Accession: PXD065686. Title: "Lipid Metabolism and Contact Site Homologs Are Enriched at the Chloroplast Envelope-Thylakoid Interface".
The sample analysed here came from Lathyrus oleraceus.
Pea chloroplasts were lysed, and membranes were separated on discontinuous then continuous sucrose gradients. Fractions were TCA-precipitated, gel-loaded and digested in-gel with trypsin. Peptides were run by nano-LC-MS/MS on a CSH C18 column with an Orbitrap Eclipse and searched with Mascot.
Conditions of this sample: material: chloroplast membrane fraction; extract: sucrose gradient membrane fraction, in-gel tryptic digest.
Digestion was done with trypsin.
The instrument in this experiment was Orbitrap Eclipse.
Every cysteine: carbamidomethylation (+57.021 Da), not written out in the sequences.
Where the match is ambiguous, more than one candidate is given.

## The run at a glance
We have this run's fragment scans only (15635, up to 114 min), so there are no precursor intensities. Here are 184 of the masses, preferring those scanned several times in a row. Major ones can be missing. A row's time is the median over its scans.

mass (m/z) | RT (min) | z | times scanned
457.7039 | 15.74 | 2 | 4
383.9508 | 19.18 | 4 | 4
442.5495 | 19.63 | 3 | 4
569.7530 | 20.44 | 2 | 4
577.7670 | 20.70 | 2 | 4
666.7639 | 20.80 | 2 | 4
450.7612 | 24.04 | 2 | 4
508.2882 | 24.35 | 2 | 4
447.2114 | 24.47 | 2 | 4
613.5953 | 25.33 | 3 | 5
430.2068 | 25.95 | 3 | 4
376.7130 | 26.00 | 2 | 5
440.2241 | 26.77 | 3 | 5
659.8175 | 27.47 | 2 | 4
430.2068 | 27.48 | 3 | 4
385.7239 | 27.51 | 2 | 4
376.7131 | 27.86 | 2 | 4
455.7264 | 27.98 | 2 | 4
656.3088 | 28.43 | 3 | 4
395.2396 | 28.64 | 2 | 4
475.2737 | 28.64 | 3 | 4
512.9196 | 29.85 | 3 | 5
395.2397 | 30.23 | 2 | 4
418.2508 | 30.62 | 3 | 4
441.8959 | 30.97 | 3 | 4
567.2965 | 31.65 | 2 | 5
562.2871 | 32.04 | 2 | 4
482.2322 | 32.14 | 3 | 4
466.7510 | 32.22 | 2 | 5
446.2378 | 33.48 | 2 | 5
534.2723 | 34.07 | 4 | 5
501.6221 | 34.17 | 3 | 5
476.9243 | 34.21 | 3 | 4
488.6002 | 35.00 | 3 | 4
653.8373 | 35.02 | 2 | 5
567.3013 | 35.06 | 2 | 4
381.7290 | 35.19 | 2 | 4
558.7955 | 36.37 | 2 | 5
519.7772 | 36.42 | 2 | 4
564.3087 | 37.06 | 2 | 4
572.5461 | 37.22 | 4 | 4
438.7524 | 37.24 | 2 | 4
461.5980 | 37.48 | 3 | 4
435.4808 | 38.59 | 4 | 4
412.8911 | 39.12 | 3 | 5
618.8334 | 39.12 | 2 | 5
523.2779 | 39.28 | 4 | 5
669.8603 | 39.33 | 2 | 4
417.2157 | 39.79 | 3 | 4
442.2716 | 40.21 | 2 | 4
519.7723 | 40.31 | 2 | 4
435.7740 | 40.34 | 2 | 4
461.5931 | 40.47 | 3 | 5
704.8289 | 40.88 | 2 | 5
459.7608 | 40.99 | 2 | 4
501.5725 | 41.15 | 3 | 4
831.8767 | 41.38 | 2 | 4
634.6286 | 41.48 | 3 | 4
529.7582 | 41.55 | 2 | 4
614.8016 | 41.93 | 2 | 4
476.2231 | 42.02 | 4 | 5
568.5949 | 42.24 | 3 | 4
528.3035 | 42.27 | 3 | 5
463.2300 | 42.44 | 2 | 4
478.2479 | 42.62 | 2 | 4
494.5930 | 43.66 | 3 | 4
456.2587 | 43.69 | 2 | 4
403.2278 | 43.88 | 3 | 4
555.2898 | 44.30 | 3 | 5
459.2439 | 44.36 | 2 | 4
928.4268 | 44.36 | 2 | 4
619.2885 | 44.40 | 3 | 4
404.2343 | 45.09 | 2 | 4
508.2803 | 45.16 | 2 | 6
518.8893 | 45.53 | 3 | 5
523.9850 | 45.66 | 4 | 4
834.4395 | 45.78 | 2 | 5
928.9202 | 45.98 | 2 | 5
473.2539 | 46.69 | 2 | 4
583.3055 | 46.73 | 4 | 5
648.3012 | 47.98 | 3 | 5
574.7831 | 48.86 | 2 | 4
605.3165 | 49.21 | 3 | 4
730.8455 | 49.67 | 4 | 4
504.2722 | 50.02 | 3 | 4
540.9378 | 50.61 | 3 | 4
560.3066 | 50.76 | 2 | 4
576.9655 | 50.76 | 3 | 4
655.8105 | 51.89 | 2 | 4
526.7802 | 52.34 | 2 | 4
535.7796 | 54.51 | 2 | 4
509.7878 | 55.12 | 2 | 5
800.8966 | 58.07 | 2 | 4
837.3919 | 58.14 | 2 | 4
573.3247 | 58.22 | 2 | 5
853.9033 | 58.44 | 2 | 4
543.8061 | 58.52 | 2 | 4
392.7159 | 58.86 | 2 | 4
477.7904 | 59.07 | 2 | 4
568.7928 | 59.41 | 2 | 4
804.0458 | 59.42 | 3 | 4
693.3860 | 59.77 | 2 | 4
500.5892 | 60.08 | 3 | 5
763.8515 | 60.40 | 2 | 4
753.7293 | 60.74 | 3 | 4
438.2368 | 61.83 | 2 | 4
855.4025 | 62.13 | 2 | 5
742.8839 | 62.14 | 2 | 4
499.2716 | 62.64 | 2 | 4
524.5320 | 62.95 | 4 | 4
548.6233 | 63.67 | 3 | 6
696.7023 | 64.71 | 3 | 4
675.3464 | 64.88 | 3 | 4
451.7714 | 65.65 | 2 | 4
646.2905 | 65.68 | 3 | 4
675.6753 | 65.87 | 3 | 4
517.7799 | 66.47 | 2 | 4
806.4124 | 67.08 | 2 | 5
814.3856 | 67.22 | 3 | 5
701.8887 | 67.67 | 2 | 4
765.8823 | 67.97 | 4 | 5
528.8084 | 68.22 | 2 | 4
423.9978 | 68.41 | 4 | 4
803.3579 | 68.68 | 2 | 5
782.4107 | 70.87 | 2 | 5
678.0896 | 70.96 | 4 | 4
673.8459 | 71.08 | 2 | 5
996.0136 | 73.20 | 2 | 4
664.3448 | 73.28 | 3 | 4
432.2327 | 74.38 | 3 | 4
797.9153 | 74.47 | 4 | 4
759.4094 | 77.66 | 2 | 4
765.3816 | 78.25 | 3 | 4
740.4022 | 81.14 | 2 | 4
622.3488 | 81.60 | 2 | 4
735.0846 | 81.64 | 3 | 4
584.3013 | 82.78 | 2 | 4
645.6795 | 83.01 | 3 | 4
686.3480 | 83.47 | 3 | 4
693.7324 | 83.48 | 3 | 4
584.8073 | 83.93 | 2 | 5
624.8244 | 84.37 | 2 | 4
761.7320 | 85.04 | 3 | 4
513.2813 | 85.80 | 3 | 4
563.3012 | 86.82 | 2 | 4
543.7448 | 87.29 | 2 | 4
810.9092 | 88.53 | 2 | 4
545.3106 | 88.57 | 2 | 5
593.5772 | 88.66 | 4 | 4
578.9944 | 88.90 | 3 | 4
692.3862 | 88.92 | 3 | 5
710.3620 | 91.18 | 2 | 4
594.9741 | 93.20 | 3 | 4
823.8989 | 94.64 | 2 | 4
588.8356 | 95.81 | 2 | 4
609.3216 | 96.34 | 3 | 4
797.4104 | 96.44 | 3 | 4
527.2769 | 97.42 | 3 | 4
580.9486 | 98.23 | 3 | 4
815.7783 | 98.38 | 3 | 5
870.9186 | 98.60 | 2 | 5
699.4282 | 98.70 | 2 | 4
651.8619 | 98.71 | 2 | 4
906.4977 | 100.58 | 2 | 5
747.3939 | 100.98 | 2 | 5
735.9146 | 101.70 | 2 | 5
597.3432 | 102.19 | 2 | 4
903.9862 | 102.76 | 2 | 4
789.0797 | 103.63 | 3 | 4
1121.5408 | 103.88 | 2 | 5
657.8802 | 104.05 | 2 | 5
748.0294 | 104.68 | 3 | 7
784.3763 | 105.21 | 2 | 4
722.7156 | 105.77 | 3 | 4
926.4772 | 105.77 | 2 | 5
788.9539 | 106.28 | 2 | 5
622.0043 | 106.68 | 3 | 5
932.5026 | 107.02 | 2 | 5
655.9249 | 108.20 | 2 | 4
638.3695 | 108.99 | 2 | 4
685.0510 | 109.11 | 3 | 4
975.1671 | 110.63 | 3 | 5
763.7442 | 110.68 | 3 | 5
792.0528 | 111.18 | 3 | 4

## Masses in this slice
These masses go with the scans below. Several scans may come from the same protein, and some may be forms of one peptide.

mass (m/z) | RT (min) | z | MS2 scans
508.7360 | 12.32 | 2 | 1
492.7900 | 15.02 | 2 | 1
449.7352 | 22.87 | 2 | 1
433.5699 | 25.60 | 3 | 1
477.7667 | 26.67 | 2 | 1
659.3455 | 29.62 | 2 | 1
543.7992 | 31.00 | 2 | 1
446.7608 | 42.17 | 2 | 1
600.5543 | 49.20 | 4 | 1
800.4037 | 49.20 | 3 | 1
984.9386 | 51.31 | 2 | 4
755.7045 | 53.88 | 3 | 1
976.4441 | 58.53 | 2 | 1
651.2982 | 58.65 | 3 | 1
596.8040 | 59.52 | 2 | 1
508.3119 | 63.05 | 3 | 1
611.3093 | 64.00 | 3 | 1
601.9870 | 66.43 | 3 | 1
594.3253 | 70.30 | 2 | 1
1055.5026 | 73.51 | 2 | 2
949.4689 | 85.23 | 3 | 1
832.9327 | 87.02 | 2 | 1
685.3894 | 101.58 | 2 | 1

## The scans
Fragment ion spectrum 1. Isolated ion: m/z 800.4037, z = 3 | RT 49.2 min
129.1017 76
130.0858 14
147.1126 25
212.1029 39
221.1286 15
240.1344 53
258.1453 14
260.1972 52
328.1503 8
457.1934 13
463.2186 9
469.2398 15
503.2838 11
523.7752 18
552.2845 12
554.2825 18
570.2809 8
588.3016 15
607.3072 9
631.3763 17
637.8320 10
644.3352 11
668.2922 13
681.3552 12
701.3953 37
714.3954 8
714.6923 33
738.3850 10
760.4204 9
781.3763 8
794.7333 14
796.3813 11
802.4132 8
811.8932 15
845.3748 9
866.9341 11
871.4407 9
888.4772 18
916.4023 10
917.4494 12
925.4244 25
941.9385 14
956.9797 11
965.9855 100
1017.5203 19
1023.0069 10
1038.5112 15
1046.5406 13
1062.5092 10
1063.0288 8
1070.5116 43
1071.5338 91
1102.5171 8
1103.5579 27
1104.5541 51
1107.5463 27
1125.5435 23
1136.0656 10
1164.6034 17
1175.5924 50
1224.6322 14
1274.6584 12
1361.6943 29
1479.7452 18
Peak assignments: 147.1126 y1 +K | 260.1972 y2 +I | 503.2838 y4 +QD | 631.3763 y5 +K | 760.4204 y6 +E | 888.4772 y7 +Q | 1017.5203 y8 +E | 1104.5541 y9 +S | 1175.5924 y10 +A | 588.3016 y10 2+ | 1274.6584 y11 +V | 637.8320 y11 2+ | 1361.6943 y12 +S | 681.3552 y12 2+ | 802.4132 y14 2+ +EI | 866.9341 y15 2+ +E | 917.4494 y16 2+ +T | 965.9855 y17 2+ +P | 1023.0069 y18 2+ +N | 1071.5338 y19 2+ +P | 714.6923 y19 3+ | 1136.0656 y20 2+ +E | 258.1453 b2 +KE | 469.2398 b4 +PN | 796.3813 b7 +PTE | 925.4244 b8 +E | 463.2186 b8 2+ | 1038.5112 b9 +I | 1125.5435 b10 +S | 1070.5116 b19 2+ | 129.1017 y1-H2O | 130.0858 y1-NH3 | 956.9797 y17-H2O 2+ | 1063.0288 y19-NH3 2+ | 240.1344 b2-H2O | 794.7333 prec-NH3 3+ | 212.1029 internal PN | 328.1503 internal PTE | 457.1934 internal PTEE | 570.2809 internal PTEEI | 668.2922 internal PNPTEE
Proposed peptides:
* KEPNPTEEISVASEQEKQDIK: 99%

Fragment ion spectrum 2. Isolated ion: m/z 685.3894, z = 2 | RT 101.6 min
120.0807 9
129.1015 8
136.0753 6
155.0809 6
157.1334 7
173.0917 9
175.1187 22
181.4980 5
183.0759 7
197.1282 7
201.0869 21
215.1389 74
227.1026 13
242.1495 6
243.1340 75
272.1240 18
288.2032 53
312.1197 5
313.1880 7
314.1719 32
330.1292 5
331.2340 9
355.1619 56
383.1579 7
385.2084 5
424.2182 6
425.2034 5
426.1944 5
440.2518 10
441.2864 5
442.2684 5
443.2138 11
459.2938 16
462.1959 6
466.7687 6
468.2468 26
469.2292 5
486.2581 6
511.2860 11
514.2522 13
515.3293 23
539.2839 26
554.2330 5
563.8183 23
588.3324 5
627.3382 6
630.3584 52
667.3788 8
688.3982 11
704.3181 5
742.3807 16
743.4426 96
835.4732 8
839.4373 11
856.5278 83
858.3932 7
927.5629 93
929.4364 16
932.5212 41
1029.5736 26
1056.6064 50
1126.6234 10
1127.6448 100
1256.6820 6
Peak assignments: 175.1187 y1 +R | 288.2032 y2 +I | 515.3293 y4 +NL | 630.3584 y5 +D | 743.4426 y6 +L | 856.5278 y7 +L | 927.5629 y8 +A | 1056.6064 y9 +E | 1127.6448 y10 +A | 1256.6820 y11 +E | 243.1340 b2 +LE | 314.1719 b3 +A | 443.2138 b4 +E | 514.2522 b5 +A | 627.3382 b6 +L | 425.2034 b4-H2O | 215.1389 a2 | 486.2581 a5 | 173.0917 internal EA-CO | 183.0759 internal EA-H2O | 201.0869 internal EA | 272.1240 internal AEA | 312.1197 internal EAE-H2O | 330.1292 internal EAE | 385.2084 internal AEAL
Proposed peptides:
* LEAEALLDNLIR: 99%

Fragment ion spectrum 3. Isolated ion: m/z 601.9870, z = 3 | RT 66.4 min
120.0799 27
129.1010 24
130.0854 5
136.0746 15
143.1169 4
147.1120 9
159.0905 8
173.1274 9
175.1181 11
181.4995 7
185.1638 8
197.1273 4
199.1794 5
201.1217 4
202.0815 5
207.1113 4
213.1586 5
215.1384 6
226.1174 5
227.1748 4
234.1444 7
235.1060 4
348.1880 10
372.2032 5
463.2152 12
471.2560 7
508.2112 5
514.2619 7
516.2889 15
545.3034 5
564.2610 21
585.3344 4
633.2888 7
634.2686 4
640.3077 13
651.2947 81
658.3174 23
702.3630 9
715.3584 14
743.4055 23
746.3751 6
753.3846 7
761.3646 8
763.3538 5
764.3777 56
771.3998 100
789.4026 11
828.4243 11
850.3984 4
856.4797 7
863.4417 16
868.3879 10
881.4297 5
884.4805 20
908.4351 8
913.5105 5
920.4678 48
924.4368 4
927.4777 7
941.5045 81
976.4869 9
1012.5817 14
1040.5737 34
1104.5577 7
Peak assignments: 147.1120 y1 +K | 234.1444 y2 +S | 348.1880 y3 +N | 463.2152 y4 +D | 564.2610 y5 +T | 651.2947 y6 +S | 764.3777 y7 +L | 863.4417 y8 +V | 920.4678 y9 +G | 514.2619 b4 | 658.3174 b6 +GS | 771.3998 b7 +L | 884.4805 b8 +I | 941.5045 b9 +G | 471.2560 b9 2+ | 1040.5737 b10 +V | 129.1010 y1-H2O | 130.0854 y1-NH3 | 633.2888 y6-H2O | 634.2686 y6-NH3 | 640.3077 b6-H2O | 753.3846 b7-H2O | 743.4055 a7 | 913.5105 a9 | 1012.5817 a10 | 173.1274 internal SL-CO | 185.1638 internal VL-CO | 199.1794 internal LI-CO | 201.1217 internal SL | 202.0815 internal NS | 213.1586 internal VL | 227.1748 internal LI
Proposed peptides:
* LREDGSLIGVLSTDNSK: 99%

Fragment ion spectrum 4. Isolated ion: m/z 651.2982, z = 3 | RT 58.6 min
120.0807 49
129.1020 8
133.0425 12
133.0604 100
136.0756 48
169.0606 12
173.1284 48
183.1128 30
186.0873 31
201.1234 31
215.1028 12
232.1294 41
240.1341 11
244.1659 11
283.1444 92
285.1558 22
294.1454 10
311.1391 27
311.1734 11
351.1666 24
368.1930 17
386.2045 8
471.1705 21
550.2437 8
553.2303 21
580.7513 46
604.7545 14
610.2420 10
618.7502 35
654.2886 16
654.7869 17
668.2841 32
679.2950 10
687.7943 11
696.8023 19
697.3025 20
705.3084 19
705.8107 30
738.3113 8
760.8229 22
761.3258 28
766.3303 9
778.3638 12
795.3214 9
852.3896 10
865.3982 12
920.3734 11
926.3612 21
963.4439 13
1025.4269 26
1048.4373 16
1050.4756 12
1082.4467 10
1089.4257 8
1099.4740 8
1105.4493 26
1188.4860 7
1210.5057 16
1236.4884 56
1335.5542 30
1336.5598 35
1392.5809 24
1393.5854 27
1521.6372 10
Peak assignments: 133.0604 y1 +N | 232.1294 y2 +V | 311.1391 b2 +FY | 471.1705 b3 +C | 920.3734 b7 | 1048.4373 b9 +GA | 1105.4493 b10 +G | 553.2303 b10 2+ | 1236.4884 b11 +M | 618.7502 b11 2+ | 1335.5542 b12 +V | 668.2841 b12 2+ | 1392.5809 b13 +G | 696.8023 b13 2+ | 760.8229 b14 2+ +Q | 215.1028 y2-NH3 | 610.2420 b11-NH3 2+ | 687.7943 b13-H2O 2+ | 283.1444 a2 | 173.1284 internal VT-CO | 183.1128 internal VT-H2O | 186.0873 internal QG | 201.1234 internal VT | 285.1558 internal VGQ | 386.2045 internal GQVT | 120.0807 imm(F) | 133.0425 imm(C(cam)) | 136.0756 imm(Y) | 697.3025 b13 2+ isotope | 761.3258 b14 2+ isotope | 1336.5598 b12 isotope | 1393.5854 b13 isotope
Proposed peptides:
* FYCSPHQGAGMVGQVTVN: 99%

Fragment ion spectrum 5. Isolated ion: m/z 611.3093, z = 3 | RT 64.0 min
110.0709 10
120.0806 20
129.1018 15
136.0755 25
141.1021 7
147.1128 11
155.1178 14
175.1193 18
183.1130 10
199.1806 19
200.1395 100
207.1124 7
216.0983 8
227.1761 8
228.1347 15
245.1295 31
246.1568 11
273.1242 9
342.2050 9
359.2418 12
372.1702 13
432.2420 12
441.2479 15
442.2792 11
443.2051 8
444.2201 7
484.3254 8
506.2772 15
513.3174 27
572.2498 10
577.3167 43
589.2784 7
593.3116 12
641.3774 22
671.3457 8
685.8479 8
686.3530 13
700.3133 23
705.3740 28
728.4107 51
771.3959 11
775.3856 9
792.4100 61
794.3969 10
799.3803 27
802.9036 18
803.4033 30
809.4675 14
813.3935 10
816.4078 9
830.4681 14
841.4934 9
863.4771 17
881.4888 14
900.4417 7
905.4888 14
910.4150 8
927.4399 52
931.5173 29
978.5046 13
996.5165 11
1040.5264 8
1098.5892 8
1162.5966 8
Peak assignments: 175.1193 y1 +R | 246.1568 y2 +A | 359.2418 y3 +I | 506.2772 y4 +M[Oxidation] | 577.3167 y5 +A | 705.3740 y6 +Q | 792.4100 y7 +S | 905.4888 y8 +I | 1162.5966 y10 +EQ | 685.8479 y12 2+ +HA | 802.9036 y14 2+ +FS | 228.1347 b2 +NI | 799.3803 b7 | 927.4399 b8 +Q | 1040.5264 b9 +I | 442.2792 y4-CH4SO | 245.1295 y4-NH3 2+ | 513.3174 y5-CH4SO | 641.3774 y6-CH4SO | 728.4107 y7-CH4SO | 775.3856 y7-NH3 | 841.4934 y8-CH4SO | 1098.5892 y10-CH4SO | 794.3969 y14-NH3 2+ | 444.2201 b4-H2O | 910.4150 b8-NH3 | 200.1395 a2 | 216.0983 internal SQ | 372.1702 internal FSH | 443.2051 internal FSHA | 110.0709 imm(H) | 120.0806 imm(F) | 803.4033 y14 2+ isotope
Proposed peptides:
* NIFSHAEQISQAM[Oxidation]IAR: 99%

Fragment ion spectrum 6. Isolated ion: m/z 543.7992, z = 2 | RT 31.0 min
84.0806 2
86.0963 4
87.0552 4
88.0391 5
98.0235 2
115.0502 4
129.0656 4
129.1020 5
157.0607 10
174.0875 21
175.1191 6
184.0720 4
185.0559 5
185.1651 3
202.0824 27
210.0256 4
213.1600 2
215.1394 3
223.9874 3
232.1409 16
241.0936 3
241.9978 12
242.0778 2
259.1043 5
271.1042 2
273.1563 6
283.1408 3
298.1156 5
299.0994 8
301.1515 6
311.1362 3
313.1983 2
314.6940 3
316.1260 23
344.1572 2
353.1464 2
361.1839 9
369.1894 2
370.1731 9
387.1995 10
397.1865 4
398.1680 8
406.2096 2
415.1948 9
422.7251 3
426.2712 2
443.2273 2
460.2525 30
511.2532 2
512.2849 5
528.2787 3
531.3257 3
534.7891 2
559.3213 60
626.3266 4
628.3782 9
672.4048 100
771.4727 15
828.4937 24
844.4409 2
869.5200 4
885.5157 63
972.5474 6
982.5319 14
Peak assignments: 175.1191 y1 +R | 232.1409 y2 +G | 361.1839 y3 +E | 460.2525 y4 +V | 559.3213 y5 +V | 672.4048 y6 +I | 771.4727 y7 +V | 828.4937 y8 +G | 885.5157 y9 +G | 972.5474 y10 +S | 202.0824 b2 +NS | 259.1043 b3 +G | 316.1260 b4 +G | 415.1948 b5 +V | 528.2787 b6 +I | 344.1572 y3-NH3 | 443.2273 y4-NH3 | 184.0720 b2-H2O | 185.0559 b2-NH3 | 241.0936 b3-H2O | 242.0778 b3-NH3 | 298.1156 b4-H2O | 299.0994 b4-NH3 | 397.1865 b5-H2O | 398.1680 b5-NH3 | 511.2532 b6-NH3 | 87.0552 a1 | 174.0875 a2 | 387.1995 a5 | 534.7891 prec-H2O 2+ | 115.0502 internal GG | 185.1651 internal VI-CO | 213.1600 internal VI | 301.1515 internal SGGV | 86.0963 imm(L/I)
Proposed peptides:
* NSGGVIVVEGR: 99%

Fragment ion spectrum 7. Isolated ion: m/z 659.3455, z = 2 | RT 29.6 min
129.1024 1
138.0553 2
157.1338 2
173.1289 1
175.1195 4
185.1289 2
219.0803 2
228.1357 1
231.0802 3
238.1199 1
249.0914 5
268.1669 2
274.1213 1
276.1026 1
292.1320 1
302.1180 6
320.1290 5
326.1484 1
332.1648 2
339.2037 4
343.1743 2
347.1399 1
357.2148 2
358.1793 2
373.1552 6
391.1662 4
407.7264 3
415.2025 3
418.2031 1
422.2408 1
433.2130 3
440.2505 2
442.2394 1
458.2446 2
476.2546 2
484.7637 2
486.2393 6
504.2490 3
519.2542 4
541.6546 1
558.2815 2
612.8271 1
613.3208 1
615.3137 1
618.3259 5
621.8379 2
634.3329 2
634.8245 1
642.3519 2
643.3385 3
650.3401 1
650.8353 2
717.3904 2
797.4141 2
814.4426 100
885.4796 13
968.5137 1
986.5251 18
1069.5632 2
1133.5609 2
Peak assignments: 175.1195 y1 +R | 418.2031 y3 +NE | 519.2542 y4 +T | 618.3259 y5 +V | 717.3904 y6 +V | 814.4426 y7 +P | 407.7264 y7 2+ | 885.4796 y8 +A | 986.5251 y9 +T | 1133.5609 y10 +M[Oxidation] | 185.1289 b2 +IA | 332.1648 b3 +M[Oxidation] | 433.2130 b4 +T | 504.2490 b5 +A | 797.4141 y7-NH3 | 968.5137 y9-H2O | 484.7637 y9-H2O 2+ | 1069.5632 y10-CH4SO | 558.2815 y10-H2O 2+ | 268.1669 b3-CH4SO | 415.2025 b4-H2O | 440.2505 b5-CH4SO | 486.2393 b5-H2O | 157.1338 a2 | 476.2546 a5 | 650.3401 prec-H2O 2+ | 650.8353 prec-NH3 2+ | 219.0803 internal AM[Oxidation] | 231.0802 internal M[Oxidation]T-H2O | 249.0914 internal M[Oxidation]T | 302.1180 internal AM[Oxidation]T-H2O | 320.1290 internal AM[Oxidation]T | 391.1662 internal AM[Oxidation]TA
Proposed peptides:
* IAM[Oxidation]TAPVVTNER: 99%

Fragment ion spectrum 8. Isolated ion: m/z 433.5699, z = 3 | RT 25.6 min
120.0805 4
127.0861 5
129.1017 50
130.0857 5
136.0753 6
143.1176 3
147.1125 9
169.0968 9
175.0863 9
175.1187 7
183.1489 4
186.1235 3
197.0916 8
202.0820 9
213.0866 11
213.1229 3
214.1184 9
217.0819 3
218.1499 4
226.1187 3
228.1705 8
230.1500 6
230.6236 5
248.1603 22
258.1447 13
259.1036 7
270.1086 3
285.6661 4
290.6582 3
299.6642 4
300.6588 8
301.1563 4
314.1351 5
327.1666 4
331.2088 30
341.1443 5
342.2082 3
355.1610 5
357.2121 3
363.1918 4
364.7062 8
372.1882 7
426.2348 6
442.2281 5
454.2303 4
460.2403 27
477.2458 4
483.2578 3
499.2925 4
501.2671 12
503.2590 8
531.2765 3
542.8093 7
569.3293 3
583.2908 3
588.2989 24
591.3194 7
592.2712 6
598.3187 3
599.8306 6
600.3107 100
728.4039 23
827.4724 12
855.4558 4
Peak assignments: 147.1125 y1 +K | 248.1603 y2 +T | 460.2403 y4 +PD | 230.6236 y4 2+ | 531.2765 y5 +A | 588.2989 y6 +G | 855.4558 y9 +GPI | 217.0819 b2 +TD | 501.2671 b5 +KVG | 598.3187 b6 +P | 299.6642 b6 2+ | 129.1017 y1-H2O | 130.0857 y1-NH3 | 230.1500 y2-H2O | 442.2281 y4-H2O | 327.1666 b3-H2O | 426.2348 b4-H2O | 483.2578 b5-H2O | 290.6582 b6-H2O 2+ | 226.1187 internal GAP | 314.1351 internal PDT | 341.1443 internal GAPD
Proposed peptides:
* TDKVGPIGAPDTK: 99%
Further peaks fit a co-eluting peptide: VNSGLVKPGDVGR [z=3] - 175.1187 y1 | 214.1184 b2 | 331.2088 y3 | 503.2590 y5 | 600.3107 y6 | 728.4039 y7 | 827.4724 y8

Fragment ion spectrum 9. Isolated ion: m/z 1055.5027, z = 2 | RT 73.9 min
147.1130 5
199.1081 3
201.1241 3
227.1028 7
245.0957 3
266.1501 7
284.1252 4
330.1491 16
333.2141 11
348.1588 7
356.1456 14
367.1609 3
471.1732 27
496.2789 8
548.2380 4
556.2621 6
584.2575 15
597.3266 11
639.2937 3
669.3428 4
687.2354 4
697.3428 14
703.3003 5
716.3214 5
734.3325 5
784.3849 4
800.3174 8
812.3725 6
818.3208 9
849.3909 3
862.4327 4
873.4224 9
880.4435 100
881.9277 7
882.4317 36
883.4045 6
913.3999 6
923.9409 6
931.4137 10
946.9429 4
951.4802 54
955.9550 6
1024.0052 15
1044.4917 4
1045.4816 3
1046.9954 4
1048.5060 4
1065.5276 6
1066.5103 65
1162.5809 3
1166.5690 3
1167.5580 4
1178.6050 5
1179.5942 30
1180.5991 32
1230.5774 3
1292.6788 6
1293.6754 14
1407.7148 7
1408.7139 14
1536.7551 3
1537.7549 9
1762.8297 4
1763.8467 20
Peak assignments: 147.1130 y1 +K | 333.2141 y3 +SV | 496.2789 y4 +Y | 597.3266 y5 +T | 880.4435 y8 +PGE | 951.4802 y9 +A | 1066.5103 y10 +N[Deamidated] | 1179.5942 y11 +L | 1292.6788 y12 +L | 1407.7148 y13 +D | 1536.7551 y14 +E | 1762.8297 y16 +PE | 881.9277 y16 2+ | 201.1241 b2 +IS | 348.1588 b3 +M[Oxidation] | 703.3003 b6 +PEE | 818.3208 b7 +D | 931.4137 b8 +L | 1044.4917 b9 +L | 862.4327 y8-H2O | 1048.5060 y10-H2O | 1162.5809 y11-NH3 | 873.4224 y16-NH3 2+ | 330.1491 b3-H2O | 800.3174 b7-H2O | 913.3999 b8-H2O | 1166.5690 b11-CH4SO | 1046.9954 prec-NH3 2+ | 199.1081 internal PE-CO | 227.1028 internal PE | 245.0957 internal M[Oxidation]P | 284.1252 internal N[Deamidated]AP | 356.1456 internal PEE | 471.1732 internal PEED | 548.2380 internal PGETY | 584.2575 internal PEEDL | 697.3428 internal PEEDLL | 1180.5991 y11 isotope
Proposed peptides:
* ISM[Oxidation]PEEDLLN[Deamidated]APGETYSVK: 98%

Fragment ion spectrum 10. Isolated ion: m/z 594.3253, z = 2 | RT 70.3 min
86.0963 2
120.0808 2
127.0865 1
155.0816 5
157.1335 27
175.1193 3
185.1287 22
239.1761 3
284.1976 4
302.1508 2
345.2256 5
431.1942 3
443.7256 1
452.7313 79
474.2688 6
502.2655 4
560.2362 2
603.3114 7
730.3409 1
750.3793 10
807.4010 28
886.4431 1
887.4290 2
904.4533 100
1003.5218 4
Peak assignments: 175.1193 y1 +R | 345.2256 y3 +GI | 474.2688 y4 +E | 603.3114 y5 +E | 750.3793 y6 +F | 807.4010 y7 +G | 904.4533 y8 +P | 452.7313 y8 2+ | 1003.5218 y9 +V | 502.2655 y9 2+ | 185.1287 b2 +AL | 284.1976 b3 +V | 886.4431 y8-H2O | 887.4290 y8-NH3 | 443.7256 y8-H2O 2+ | 157.1335 a2 | 127.0865 internal PG-CO | 155.0816 internal PG | 302.1508 internal PGF | 431.1942 internal PGFE | 560.2362 internal PGFEE | 86.0963 imm(L/I) | 120.0808 imm(F)
Proposed peptides:
* ALVPGFEEGIR: 99%

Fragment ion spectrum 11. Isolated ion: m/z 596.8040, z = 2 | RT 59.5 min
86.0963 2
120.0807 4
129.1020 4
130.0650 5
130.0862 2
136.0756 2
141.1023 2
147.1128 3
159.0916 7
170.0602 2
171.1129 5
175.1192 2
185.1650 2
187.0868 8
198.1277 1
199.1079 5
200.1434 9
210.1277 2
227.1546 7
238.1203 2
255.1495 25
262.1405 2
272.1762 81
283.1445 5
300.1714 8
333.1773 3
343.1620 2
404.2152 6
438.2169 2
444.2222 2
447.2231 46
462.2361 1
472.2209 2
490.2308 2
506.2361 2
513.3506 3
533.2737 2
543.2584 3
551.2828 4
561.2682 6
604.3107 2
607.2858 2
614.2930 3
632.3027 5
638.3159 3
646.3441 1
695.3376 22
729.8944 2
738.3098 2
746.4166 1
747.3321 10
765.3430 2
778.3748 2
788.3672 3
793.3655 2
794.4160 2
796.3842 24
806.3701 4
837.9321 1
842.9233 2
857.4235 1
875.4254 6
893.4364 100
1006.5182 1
Peak assignments: 147.1128 y1 +K | 262.1405 y2 +D | 333.1773 y3 +A | 404.2152 y4 +A | 551.2828 y5 +F | 638.3159 y6 +S | 695.3376 y7 +G | 796.3842 y8 +T | 893.4364 y9 +P | 447.2231 y9 2+ | 1006.5182 y10 +I | 300.1714 b2 +WI | 129.1020 y1-H2O | 130.0862 y1-NH3 | 533.2737 y5-H2O | 778.3748 y8-H2O | 875.4254 y9-H2O | 438.2169 y9-H2O 2+ | 272.1762 a2 | 171.1129 internal PT-CO | 199.1079 internal PT | 343.1620 internal PTGS | 490.2308 internal PTGSF | 561.2682 internal PTGSFA | 86.0963 imm(L/I) | 120.0807 imm(F) | 159.0916 imm(W)
Proposed peptides:
* WIPTGSFAADK: 99%

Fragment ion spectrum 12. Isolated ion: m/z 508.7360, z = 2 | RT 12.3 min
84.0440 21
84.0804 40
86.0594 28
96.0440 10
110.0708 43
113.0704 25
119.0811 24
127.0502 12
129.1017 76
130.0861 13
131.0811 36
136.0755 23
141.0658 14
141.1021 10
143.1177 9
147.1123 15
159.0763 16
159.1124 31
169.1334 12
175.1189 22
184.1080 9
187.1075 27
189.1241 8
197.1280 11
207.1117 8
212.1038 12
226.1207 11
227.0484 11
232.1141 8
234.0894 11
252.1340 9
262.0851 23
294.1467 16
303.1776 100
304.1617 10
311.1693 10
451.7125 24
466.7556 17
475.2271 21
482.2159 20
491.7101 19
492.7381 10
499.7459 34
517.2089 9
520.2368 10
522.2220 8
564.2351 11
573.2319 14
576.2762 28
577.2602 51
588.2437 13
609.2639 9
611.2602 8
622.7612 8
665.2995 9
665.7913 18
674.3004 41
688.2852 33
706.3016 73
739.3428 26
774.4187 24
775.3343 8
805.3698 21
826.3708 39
Peak assignments: 175.1189 y1 +R | 304.1617 y2 +E | 520.2368 y4 +SE | 577.2602 y5 +G | 706.3016 y6 +E | 805.3698 y7 +V | 451.7125 y8 2+ +P | 212.1038 b2 +NP | 311.1693 b3 +V | 688.2852 y6-H2O | 294.1467 b3-NH3 | 184.1080 a2 | 84.0440 imm(E-H2O)
Proposed peptides:
* NPVEGSEER: 99%

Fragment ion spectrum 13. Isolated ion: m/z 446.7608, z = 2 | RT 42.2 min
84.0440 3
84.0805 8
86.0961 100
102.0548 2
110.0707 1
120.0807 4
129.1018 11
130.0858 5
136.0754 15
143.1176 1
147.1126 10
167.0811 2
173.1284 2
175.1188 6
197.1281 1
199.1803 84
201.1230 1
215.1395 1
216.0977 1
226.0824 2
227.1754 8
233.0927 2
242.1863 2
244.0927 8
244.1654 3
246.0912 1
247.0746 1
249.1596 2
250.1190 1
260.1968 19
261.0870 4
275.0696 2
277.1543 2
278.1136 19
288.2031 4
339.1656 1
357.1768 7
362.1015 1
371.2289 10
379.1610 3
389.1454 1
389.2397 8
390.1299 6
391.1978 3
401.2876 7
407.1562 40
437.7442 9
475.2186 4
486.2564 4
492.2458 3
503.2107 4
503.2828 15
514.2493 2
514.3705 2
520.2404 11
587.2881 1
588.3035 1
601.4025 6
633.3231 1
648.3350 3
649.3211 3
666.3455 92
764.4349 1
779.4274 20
Peak assignments: 147.1126 y1 +K | 260.1968 y2 +L | 389.2397 y3 +E | 503.2828 y4 +N | 666.3455 y5 +Y | 779.4274 y6 +I | 227.1754 b2 +LI | 633.3231 b5 +YNE | 129.1018 y1-H2O | 130.0858 y1-NH3 | 242.1863 y2-H2O | 371.2289 y3-H2O | 486.2564 y4-NH3 | 648.3350 y5-H2O | 649.3211 y5-NH3 | 199.1803 a2 | 216.0977 internal NE-CO | 226.0824 internal NE-H2O | 244.0927 internal NE | 249.1596 internal IY-CO | 250.1190 internal YN-CO | 277.1543 internal IY | 278.1136 internal YN | 339.1656 internal NEL-H2O | 357.1768 internal NEL | 389.1454 internal YNE-H2O | 391.1978 internal IYN | 407.1562 internal YNE | 520.2404 internal IYNE | 84.0440 imm(E-H2O) | 84.0805 imm(K-NH3) | 86.0961 imm(L/I) | 102.0548 imm(E) | 136.0754 imm(Y)
Proposed peptides:
* LIYNELK: 99%

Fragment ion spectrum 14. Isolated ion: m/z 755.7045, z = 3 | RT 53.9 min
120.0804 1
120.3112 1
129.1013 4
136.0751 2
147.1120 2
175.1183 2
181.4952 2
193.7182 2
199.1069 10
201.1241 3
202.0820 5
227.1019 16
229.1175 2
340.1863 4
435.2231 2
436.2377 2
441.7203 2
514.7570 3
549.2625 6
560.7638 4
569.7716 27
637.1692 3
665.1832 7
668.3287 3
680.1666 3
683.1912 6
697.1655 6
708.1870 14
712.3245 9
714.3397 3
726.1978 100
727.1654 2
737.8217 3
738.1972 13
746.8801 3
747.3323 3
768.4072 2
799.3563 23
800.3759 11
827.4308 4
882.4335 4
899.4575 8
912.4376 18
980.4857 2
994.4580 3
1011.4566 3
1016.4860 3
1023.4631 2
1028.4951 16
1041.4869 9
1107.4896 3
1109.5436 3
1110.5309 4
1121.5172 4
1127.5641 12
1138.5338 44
Peak assignments: 147.1120 y1 +K | 435.2231 y4 +SNS | 549.2625 y5 +N | 712.3245 y6 +Y | 799.3563 y7 +S | 912.4376 y8 +I | 1041.4869 y9 +E | 1138.5338 y10 +P | 569.7716 y10 2+ | 202.0820 b2 +SN | 800.3759 b7 | 899.4575 b8 +V | 1028.4951 b9 +E | 514.7570 b9 2+ | 1127.5641 b10 +V | 1016.4860 b18 2+ | 129.1013 y1-H2O | 1023.4631 y9-H2O | 1121.5172 y10-NH3 | 560.7638 y10-H2O 2+ | 668.3287 b6-H2O | 882.4335 b8-NH3 | 441.7203 b8-NH3 2+ | 1011.4566 b9-NH3 | 1109.5436 b10-H2O | 1110.5309 b10-NH3 | 199.1069 internal PE-CO | 201.1241 internal IS | 227.1019 internal PE | 229.1175 internal VE | 340.1863 internal PEI | 136.0751 imm(Y)
Proposed peptides:
* SNLNKENVEVPEISYNSNSK: 99%

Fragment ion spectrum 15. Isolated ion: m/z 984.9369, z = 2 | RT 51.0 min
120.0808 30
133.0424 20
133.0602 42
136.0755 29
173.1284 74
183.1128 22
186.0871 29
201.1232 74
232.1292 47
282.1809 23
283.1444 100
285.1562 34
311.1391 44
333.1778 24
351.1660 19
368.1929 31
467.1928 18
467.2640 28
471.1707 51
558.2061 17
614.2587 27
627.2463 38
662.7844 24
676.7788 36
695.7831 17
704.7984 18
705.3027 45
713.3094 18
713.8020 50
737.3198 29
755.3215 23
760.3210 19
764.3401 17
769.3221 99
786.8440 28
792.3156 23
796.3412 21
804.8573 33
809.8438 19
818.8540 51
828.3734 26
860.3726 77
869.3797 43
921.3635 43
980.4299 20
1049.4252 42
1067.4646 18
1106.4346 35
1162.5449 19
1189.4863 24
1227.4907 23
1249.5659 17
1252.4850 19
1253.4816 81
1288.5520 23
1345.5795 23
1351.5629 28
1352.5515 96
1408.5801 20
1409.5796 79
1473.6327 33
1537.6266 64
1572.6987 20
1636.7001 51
Compared with scan 4, this peptide measures about 16.99 Da heavier. Shared peaks include that scan's b2, b3, y1 and y2. Moved by the same mass, divided by the ion's charge: scan 4's b11 to 1253.4816, b11 2+ to 627.2463, b12 to 1352.5515, b12 2+ to 676.7788, b13 to 1409.5796.
Peak assignments: 133.0602 y1 +N | 232.1292 y2 +V | 333.1778 y3 +T | 311.1391 b2 +FY | 471.1707 b3 +C | 558.2061 b4 +S | 792.3156 b6 +PH | 921.3635 b7 +Q[Deamidated] | 1049.4252 b9 +GA | 1106.4346 b10 +G | 1253.4816 b11 +M[Oxidation] | 627.2463 b11 2+ | 1352.5515 b12 +V | 676.7788 b12 2+ | 1409.5796 b13 +G | 705.3027 b13 2+ | 1537.6266 b14 +Q | 769.3221 b14 2+ | 1636.7001 b15 +V | 818.8540 b15 2+ | 869.3797 b16 2+ +T | 1189.4863 b11-CH4SO | 1288.5520 b12-CH4SO | 1345.5795 b13-CH4SO | 1473.6327 b14-CH4SO | 760.3210 b14-H2O 2+ | 1572.6987 b15-CH4SO | 809.8438 b15-H2O 2+ | 860.3726 b16-H2O 2+ | 283.1444 a2 | 173.1284 internal VT-CO | 183.1128 internal VT-H2O | 186.0871 internal GQ | 201.1232 internal VT | 285.1562 internal VGQ | 120.0808 imm(F) | 133.0424 imm(C(cam)) | 136.0755 imm(Y)
Proposed peptides:
* FYCSPHQ[Deamidated]GAGM[Oxidation]VGQVTVN: 98%

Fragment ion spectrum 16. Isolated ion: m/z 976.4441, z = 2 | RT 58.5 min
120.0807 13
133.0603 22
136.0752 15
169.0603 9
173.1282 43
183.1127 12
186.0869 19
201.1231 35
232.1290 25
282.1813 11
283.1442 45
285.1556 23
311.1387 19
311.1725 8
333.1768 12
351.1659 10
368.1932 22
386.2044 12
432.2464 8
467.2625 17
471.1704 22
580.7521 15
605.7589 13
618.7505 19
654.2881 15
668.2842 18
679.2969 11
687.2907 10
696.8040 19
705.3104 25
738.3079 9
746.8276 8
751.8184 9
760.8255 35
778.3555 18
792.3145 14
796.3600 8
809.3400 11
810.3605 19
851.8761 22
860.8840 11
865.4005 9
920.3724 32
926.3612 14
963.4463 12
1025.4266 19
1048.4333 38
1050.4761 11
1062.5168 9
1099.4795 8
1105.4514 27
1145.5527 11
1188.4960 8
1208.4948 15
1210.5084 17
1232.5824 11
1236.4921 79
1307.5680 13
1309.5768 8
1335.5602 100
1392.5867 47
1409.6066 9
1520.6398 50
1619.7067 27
The same neutral mass as scan 4, in a different charge state and at about the same time. Recurring here: scan 4's b11, b11 2+, b12, b12 2+, b13, b14 2+, y1 and y2.
Peak assignments: 133.0603 y1 +N | 232.1290 y2 +V | 333.1768 y3 +T | 432.2464 y4 +V | 311.1387 b2 +FY | 471.1704 b3 +C | 792.3145 b6 +SPH | 920.3724 b7 +Q | 1048.4333 b9 +GA | 1105.4514 b10 +G | 1236.4921 b11 +M | 618.7505 b11 2+ | 1335.5602 b12 +V | 668.2842 b12 2+ | 1392.5867 b13 +G | 1520.6398 b14 +Q | 760.8255 b14 2+ | 1619.7067 b15 +V | 810.3605 b15 2+ | 860.8840 b16 2+ +T | 751.8184 b14-H2O 2+ | 851.8761 b16-H2O 2+ | 283.1442 a2 | 1208.4948 a11 | 1307.5680 a12 | 173.1282 internal VT-CO | 183.1127 internal VT-H2O | 186.0869 internal QG | 201.1231 internal VT | 285.1556 internal VGQ | 386.2044 internal GQVT | 120.0807 imm(F) | 136.0752 imm(Y)
Proposed peptides:
* FYCSPHQGAGMVGQVTVN: 99%

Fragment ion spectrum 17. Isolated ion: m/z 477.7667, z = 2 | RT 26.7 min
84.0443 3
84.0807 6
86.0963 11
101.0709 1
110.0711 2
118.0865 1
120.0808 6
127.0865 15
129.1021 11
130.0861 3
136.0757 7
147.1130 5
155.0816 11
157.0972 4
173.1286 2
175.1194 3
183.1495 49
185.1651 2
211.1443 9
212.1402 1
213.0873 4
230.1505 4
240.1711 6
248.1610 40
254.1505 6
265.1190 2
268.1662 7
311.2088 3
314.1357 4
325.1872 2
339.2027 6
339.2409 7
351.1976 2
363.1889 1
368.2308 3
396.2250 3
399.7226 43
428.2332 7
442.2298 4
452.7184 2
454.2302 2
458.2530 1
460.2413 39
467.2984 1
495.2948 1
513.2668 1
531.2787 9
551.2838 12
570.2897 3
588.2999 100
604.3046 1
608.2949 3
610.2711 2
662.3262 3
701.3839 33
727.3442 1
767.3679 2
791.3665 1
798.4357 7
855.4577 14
Compared with scan 8, this peptide measures about 344.17 Da lighter. Recurring here: that scan's y1, y2, y4, y5, y6 and y9. Shifted by that mass: scan 8's b5 to 157.0972 (b2 here), b6 to 254.1505 (b3 here).
Peak assignments: 147.1130 y1 +K | 248.1610 y2 +T | 363.1889 y3 +D | 460.2413 y4 +P | 531.2787 y5 +A | 588.2999 y6 +G | 701.3839 y7 +I | 351.1976 y7 2+ | 798.4357 y8 +P | 399.7226 y8 2+ | 855.4577 y9 +G | 428.2332 y9 2+ | 157.0972 b2 +VG | 254.1505 b3 +P | 495.2948 b6 +IGA | 130.0861 y1-NH3 | 230.1505 y2-H2O | 442.2298 y4-H2O | 513.2668 y5-H2O | 570.2897 y6-H2O | 129.1021 a2 | 467.2984 a6 | 127.0865 internal GP-CO | 155.0816 internal GP | 183.1495 internal PI-CO | 211.1443 internal PI | 213.0873 internal PD | 268.1662 internal GPI | 314.1357 internal PDT | 325.1872 internal GPIG | 339.2027 internal PIGA | 551.2838 internal PIGAPD | 84.0807 imm(K-NH3) | 86.0963 imm(L/I)
Proposed peptides:
* VGPIGAPDTK: 99%

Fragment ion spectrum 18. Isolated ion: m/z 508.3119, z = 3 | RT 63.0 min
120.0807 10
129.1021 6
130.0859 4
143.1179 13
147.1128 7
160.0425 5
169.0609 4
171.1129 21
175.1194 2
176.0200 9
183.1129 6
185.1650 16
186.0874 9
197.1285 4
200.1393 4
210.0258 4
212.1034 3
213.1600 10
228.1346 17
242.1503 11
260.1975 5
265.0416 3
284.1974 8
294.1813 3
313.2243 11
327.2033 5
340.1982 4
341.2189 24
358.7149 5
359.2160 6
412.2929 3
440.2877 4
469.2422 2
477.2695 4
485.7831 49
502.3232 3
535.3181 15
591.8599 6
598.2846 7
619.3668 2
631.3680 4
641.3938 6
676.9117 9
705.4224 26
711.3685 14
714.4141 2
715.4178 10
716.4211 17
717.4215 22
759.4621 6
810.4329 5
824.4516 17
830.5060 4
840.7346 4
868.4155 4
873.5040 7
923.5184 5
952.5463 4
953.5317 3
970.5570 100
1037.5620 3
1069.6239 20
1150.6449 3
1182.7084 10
Peak assignments: 147.1128 y1 +K | 260.1975 y2 +L | 502.3232 y4 +EI | 631.3680 y5 +E | 759.4621 y6 +K | 873.5040 y7 +N | 970.5570 y8 +P | 485.7831 y8 2+ | 1069.6239 y9 +V | 535.3181 y9 2+ | 1182.7084 y10 +I | 591.8599 y10 2+ | 641.3938 y11 2+ +V | 676.9117 y12 2+ +A | 705.4224 y13 2+ +G | 171.1129 b2 +LG | 242.1503 b3 +A | 341.2189 b4 +V | 1150.6449 b11 | 129.1021 y1-H2O | 130.0859 y1-NH3 | 952.5463 y8-H2O | 953.5317 y8-NH3 | 477.2695 y8-NH3 2+ | 143.1179 a2 | 313.2243 a4 | 185.1650 internal VI-CO | 197.1285 internal VP | 212.1034 internal PN | 213.1600 internal VI | 228.1346 internal GAV | 284.1974 internal AVI | 340.1982 internal PNK | 469.2422 internal PNKE | 598.2846 internal PNKEE | 711.3685 internal PNKEEI
Proposed peptides:
* LGAVIVPNKEEILK: 99%

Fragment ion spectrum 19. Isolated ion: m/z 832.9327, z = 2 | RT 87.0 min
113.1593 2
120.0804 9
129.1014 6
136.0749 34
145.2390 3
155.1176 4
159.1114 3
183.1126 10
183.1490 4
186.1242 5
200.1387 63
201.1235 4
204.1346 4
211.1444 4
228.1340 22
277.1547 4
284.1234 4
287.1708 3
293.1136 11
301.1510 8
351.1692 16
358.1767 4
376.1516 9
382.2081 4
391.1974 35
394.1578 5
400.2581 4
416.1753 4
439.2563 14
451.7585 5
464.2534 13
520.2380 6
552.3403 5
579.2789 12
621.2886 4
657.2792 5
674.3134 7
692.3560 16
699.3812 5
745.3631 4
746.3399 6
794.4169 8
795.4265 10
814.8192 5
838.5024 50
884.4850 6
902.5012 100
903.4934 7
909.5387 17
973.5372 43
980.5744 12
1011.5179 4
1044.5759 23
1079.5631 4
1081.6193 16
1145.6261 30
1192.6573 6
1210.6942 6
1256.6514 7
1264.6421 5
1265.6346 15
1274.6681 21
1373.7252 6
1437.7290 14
Peak assignments: 204.1346 y2 +GK | 351.1692 y3 +M[Oxidation] | 464.2534 y4 +I | 579.2789 y5 +D | 902.5012 y8 +PLL | 451.7585 y8 2+ | 973.5372 y9 +A | 1044.5759 y10 +A | 1145.6261 y11 +T | 1274.6681 y12 +E | 1437.7290 y13 +Y | 228.1340 b2 +NL | 391.1974 b3 +Y | 520.2380 b4 +E | 621.2886 b5 +T | 129.1014 y1-H2O | 186.1242 y2-H2O | 287.1708 y3-CH4SO | 400.2581 y4-CH4SO | 838.5024 y8-CH4SO | 884.4850 y8-H2O | 909.5387 y9-CH4SO | 980.5744 y10-CH4SO | 1081.6193 y11-CH4SO | 1256.6514 y12-H2O | 1373.7252 y13-CH4SO | 674.3134 b6-H2O | 746.3399 b7-NH3 | 200.1387 a2 | 183.1490 internal PL-CO | 211.1444 internal PL | 277.1547 internal LY | 293.1136 internal YE | 376.1516 internal DIM[Oxidation] | 394.1578 internal YET | 439.2563 internal PLLD | 552.3403 internal PLLDI | 136.0749 imm(Y)
Proposed peptides:
* NLYETAAPLLDIM[Oxidation]GK: 99%

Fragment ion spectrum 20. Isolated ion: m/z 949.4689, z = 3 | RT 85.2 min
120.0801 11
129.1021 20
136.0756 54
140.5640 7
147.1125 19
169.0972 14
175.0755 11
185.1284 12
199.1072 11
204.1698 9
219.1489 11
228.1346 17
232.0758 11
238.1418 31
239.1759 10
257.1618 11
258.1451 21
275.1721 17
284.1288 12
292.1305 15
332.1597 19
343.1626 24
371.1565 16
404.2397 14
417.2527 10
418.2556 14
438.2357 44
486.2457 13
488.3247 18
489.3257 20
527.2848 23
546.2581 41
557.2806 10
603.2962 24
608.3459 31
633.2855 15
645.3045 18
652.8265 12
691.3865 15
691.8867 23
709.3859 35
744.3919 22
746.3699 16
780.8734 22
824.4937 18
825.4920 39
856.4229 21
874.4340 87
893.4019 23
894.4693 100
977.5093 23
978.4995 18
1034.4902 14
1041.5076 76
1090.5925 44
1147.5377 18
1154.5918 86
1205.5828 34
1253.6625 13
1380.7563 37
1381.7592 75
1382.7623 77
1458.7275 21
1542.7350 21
Peak assignments: 147.1125 y1 +K | 275.1721 y2 +Q | 438.2357 y3 +Y | 608.3459 y5 +GL | 709.3859 y6 +T | 894.4693 y8 +GQ | 1041.5076 y9 +M[Oxidation] | 1154.5918 y10 +I | 1253.6625 y11 +V | 1542.7350 y14 +DSS | 185.1284 b2 +IA | 527.2848 b5 +VQD | 874.4340 b8 +PSY | 1205.5828 b11 +PAY | 129.1021 y1-H2O | 257.1618 y2-H2O | 258.1451 y2-NH3 | 691.3865 y6-H2O | 977.5093 y9-CH4SO | 1090.5925 y10-CH4SO | 856.4229 b8-H2O | 169.0972 internal PA | 228.1346 internal VQ | 292.1305 internal YQ | 332.1597 internal YPA | 343.1626 internal VQD | 546.2581 internal PAYVD | 633.2855 internal PAYVDS | 136.0756 imm(Y)
Proposed peptides:
* IAVQDPSYPAYVDSSVIM[Oxidation]GQTGLYQK: 99%

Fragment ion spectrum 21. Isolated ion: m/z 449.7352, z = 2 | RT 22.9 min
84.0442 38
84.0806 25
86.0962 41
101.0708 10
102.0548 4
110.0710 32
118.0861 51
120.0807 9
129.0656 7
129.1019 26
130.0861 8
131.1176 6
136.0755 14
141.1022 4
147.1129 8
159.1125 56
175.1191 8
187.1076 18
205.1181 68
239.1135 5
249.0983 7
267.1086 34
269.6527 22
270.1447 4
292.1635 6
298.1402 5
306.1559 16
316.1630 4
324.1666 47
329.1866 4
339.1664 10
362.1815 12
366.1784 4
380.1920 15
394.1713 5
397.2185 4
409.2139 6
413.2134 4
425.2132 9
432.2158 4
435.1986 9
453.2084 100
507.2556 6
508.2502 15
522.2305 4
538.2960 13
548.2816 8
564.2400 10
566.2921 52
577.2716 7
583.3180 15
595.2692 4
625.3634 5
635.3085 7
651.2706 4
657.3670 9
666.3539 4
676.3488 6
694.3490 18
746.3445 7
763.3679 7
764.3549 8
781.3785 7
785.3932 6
Peak assignments: 118.0861 y1 +V | 205.1181 y2 +S | 187.1076 b2 +SV | 324.1666 b3 +H | 453.2084 b4 +E | 566.2921 b5 +L | 694.3490 b6 +Q | 781.3785 b7 +S | 306.1559 b3-H2O | 435.1986 b4-H2O | 548.2816 b5-H2O | 339.1664 b6-NH3 2+ | 763.3679 b7-H2O | 764.3549 b7-NH3 | 159.1125 a2 | 425.2132 a4 | 538.2960 a5 | 666.3539 a6 | 239.1135 internal HE-CO | 249.0983 internal HE-H2O | 267.1086 internal HE | 362.1815 internal HEL-H2O | 366.1784 internal VHE | 380.1920 internal HEL | 508.2502 internal HELQ | 84.0442 imm(E-H2O) | 86.0962 imm(L/I) | 101.0708 imm(Q) | 102.0548 imm(E) | 110.0710 imm(H)
Proposed peptides:
* SVHELQSV: 99%

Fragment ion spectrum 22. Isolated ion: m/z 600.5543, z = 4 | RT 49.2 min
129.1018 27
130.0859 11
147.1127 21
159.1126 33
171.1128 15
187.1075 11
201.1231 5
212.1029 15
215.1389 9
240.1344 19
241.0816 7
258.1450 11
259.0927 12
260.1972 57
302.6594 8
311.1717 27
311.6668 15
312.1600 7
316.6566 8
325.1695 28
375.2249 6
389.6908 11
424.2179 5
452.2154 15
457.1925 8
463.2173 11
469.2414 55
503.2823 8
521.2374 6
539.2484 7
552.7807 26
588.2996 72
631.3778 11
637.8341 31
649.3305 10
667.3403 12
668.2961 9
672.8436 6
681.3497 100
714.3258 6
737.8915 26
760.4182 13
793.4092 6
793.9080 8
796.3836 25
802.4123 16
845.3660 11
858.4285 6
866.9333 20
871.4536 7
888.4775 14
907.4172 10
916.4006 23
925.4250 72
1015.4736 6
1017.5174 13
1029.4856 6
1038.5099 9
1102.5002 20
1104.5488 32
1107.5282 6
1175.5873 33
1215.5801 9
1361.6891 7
Same neutral mass as scan 1, at another charge and at about the same time. Shared peaks include that scan's y9, y10, y10 2+, y11 2+, y12, y12 2+, y14 2+ and y15 2+.
Peak assignments: 147.1127 y1 +K | 260.1972 y2 +I | 375.2249 y3 +D | 503.2823 y4 +Q | 631.3778 y5 +K | 760.4182 y6 +E | 888.4775 y7 +Q | 1017.5174 y8 +E | 1104.5488 y9 +S | 552.7807 y9 2+ | 1175.5873 y10 +A | 588.2996 y10 2+ | 637.8341 y11 2+ +V | 1361.6891 y12 +S | 681.3497 y12 2+ | 737.8915 y13 2+ +I | 802.4123 y14 2+ +E | 866.9333 y15 2+ +E | 258.1450 b2 +KE | 469.2414 b4 +PN | 667.3403 b6 +PT | 796.3836 b7 +E | 925.4250 b8 +E | 463.2173 b8 2+ | 1038.5099 b9 +I | 129.1018 y1-H2O | 130.0859 y1-NH3 | 871.4536 y7-NH3 | 793.4092 y14-H2O 2+ | 858.4285 y15-NH3 2+ | 240.1344 b2-H2O | 452.2154 b4-NH3 | 649.3305 b6-H2O | 325.1695 b6-H2O 2+ | 389.6908 b7-H2O 2+ | 907.4172 b8-H2O | 1107.5282 b10-H2O | 159.1126 internal SV-CO | 171.1128 internal VA | 187.1075 internal SV | 201.1231 internal IS | 212.1029 internal PN | 241.0816 internal EE-H2O | 259.0927 internal EE | 457.1925 internal PTEE | 539.2484 internal PNPTE | 793.9080 y14-H2O 2+ isotope
Proposed peptides:
* KEPNPTEEISVASEQEKQDIK: 99%

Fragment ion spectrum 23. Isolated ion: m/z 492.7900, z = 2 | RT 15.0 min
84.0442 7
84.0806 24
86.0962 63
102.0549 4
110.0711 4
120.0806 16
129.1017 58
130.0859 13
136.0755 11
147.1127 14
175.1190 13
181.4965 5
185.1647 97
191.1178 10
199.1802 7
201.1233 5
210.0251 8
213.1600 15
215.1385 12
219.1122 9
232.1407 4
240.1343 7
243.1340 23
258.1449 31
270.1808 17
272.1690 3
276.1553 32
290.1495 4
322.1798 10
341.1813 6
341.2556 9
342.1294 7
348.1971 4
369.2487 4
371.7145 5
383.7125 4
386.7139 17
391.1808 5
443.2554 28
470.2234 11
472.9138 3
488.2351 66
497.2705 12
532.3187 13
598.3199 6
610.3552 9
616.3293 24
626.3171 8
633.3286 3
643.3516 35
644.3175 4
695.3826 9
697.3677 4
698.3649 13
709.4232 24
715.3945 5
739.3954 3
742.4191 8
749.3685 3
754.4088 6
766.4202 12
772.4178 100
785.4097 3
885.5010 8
Peak assignments: 147.1127 y1 +K | 276.1553 y2 +E | 391.1808 y3 +D | 488.2351 y4 +P | 616.3293 y5 +K | 715.3945 y6 +V | 772.4178 y7 +G | 386.7139 y7 2+ | 885.5010 y8 +I | 443.2554 y8 2+ | 213.1600 b2 +VI | 270.1808 b3 +G | 369.2487 b4 +V | 709.4232 b7 +KPD | 129.1017 y1-H2O | 130.0859 y1-NH3 | 258.1449 y2-H2O | 470.2234 y4-H2O | 598.3199 y5-H2O | 698.3649 y6-NH3 | 754.4088 y7-H2O | 185.1647 a2 | 341.2556 a4 | 341.1813 internal KPD | 342.1294 internal PDE | 84.0442 imm(E-H2O) | 84.0806 imm(K-NH3) | 86.0962 imm(L/I) | 102.0549 imm(E)
Proposed peptides:
* VIGVKPDEK: 99%
Further peaks fit a co-eluting peptide: FAAYGATKR [z=2] - 175.1190 y1 | 219.1122 b2 | 290.1495 b3 | 532.3187 y5 | 695.3826 y6 | 766.4202 y7

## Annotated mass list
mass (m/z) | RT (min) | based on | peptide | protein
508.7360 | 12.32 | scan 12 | NPVEGSEER | glucose-6-phosphate 1-epimerase (A0A9D4YKK9)
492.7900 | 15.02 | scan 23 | VIGVKPDEK | Acyl-activating enzyme 16 (A0A9D5AI35)
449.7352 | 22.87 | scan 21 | SVHELQSV | Carbamoyl phosphate synthase small chain, chloroplastic (A0A9D4WP14)
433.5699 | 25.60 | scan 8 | TDKVGPIGAPDTK | Mechanosensitive ion channel protein 2, chloroplastic-like (A0A9D4YHN9)
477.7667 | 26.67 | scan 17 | VGPIGAPDTK | Mechanosensitive ion channel protein 2, chloroplastic-like (A0A9D4YHN9)
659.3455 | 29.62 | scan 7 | IAM[Oxidation]TAPVVTNER | SOUL heme-binding family protein (A0A9D4VYD1)
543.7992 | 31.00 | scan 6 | NSGGVIVVEGR | Acyl-activating enzyme 16 (A0A9D5AI35)
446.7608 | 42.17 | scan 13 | LIYNELK | Acyl-activating enzyme 16 (A0A9D5AI35)
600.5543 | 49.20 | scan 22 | KEPNPTEEISVASEQEKQDIK | a variant or close relative of TATA
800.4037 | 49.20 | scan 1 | KEPNPTEEISVASEQEKQDIK | a variant or close relative of TATA
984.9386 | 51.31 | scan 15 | FYCSPHQ[Deamidated]GAGM[Oxidation]VGQVTVN | PETE
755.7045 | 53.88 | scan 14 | SNLNKENVEVPEISYNSNSK | Mechanosensitive ion channel protein 2, chloroplastic-like (A0A9D4YHN9)
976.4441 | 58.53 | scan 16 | FYCSPHQGAGMVGQVTVN | PETE
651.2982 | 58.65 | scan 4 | FYCSPHQGAGMVGQVTVN | PETE
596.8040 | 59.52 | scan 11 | WIPTGSFAADK | Protein abci12 (A0A9D5H001)
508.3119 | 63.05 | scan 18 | LGAVIVPNKEEILK | Acyl-activating enzyme 16 (A0A9D5AI35)
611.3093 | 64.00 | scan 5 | NIFSHAEQISQAM[Oxidation]IAR | Protein abci12 (A0A9D5H001)
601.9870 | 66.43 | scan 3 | LREDGSLIGVLSTDNSK | Carbamoyl phosphate synthase small chain, chloroplastic (A0A9D4WP14)
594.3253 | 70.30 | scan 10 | ALVPGFEEGIR | peptidylprolyl isomerase (A0A9D4XLM0)
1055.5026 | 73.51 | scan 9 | ISM[Oxidation]PEEDLLN[Deamidated]APGETYSVK | PETE
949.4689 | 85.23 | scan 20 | IAVQDPSYPAYVDSSVIM[Oxidation]GQTGLYQK | Aminotransferase class I/classII large domain-containing protein (A0A9D4ZXV3)
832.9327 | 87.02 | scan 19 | NLYETAAPLLDIM[Oxidation]GK | Glyoxylate/succinic semialdehyde reductase 2 (A0A9D4X7U7)
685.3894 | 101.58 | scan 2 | LEAEALLDNLIR | Uncharacterized protein (A0A9D4WK44)

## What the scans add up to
- Scans 3 and 21: 2 peptides of Carbamoyl phosphate synthase small chain, chloroplastic (KIW84_052040, A0A9D4WP14). These scans cover residues 165-181 and 424-431 of its 431 residues.
- Scans 4, 9, 15 and 16: 2 peptides of Plastocyanin, chloroplastic (PETE, P16002). These scans cover residues 124-142 and 151-168 of its 168 residues.
- Scans 5 and 11: 2 peptides of Protein abci12 (KIW84_014985, A0A9D5H001). These scans cover residues 97-107 and 350-365 of its 410 residues.
- Scans 6, 13, 18 and 23: 4 peptides of Acyl-activating enzyme 16 (KIW84_052949, A0A9D5AI35). These scans cover residues 124-132, 574-584, 625-638 and 661-667 of its 738 residues.
- Scans 8, 14 and 17: 3 peptides of Mechanosensitive ion channel protein 2, chloroplastic-like (KIW84_022986, A0A9D4YHN9). These scans cover residues 524-536 and 575-594 of its 714 residues.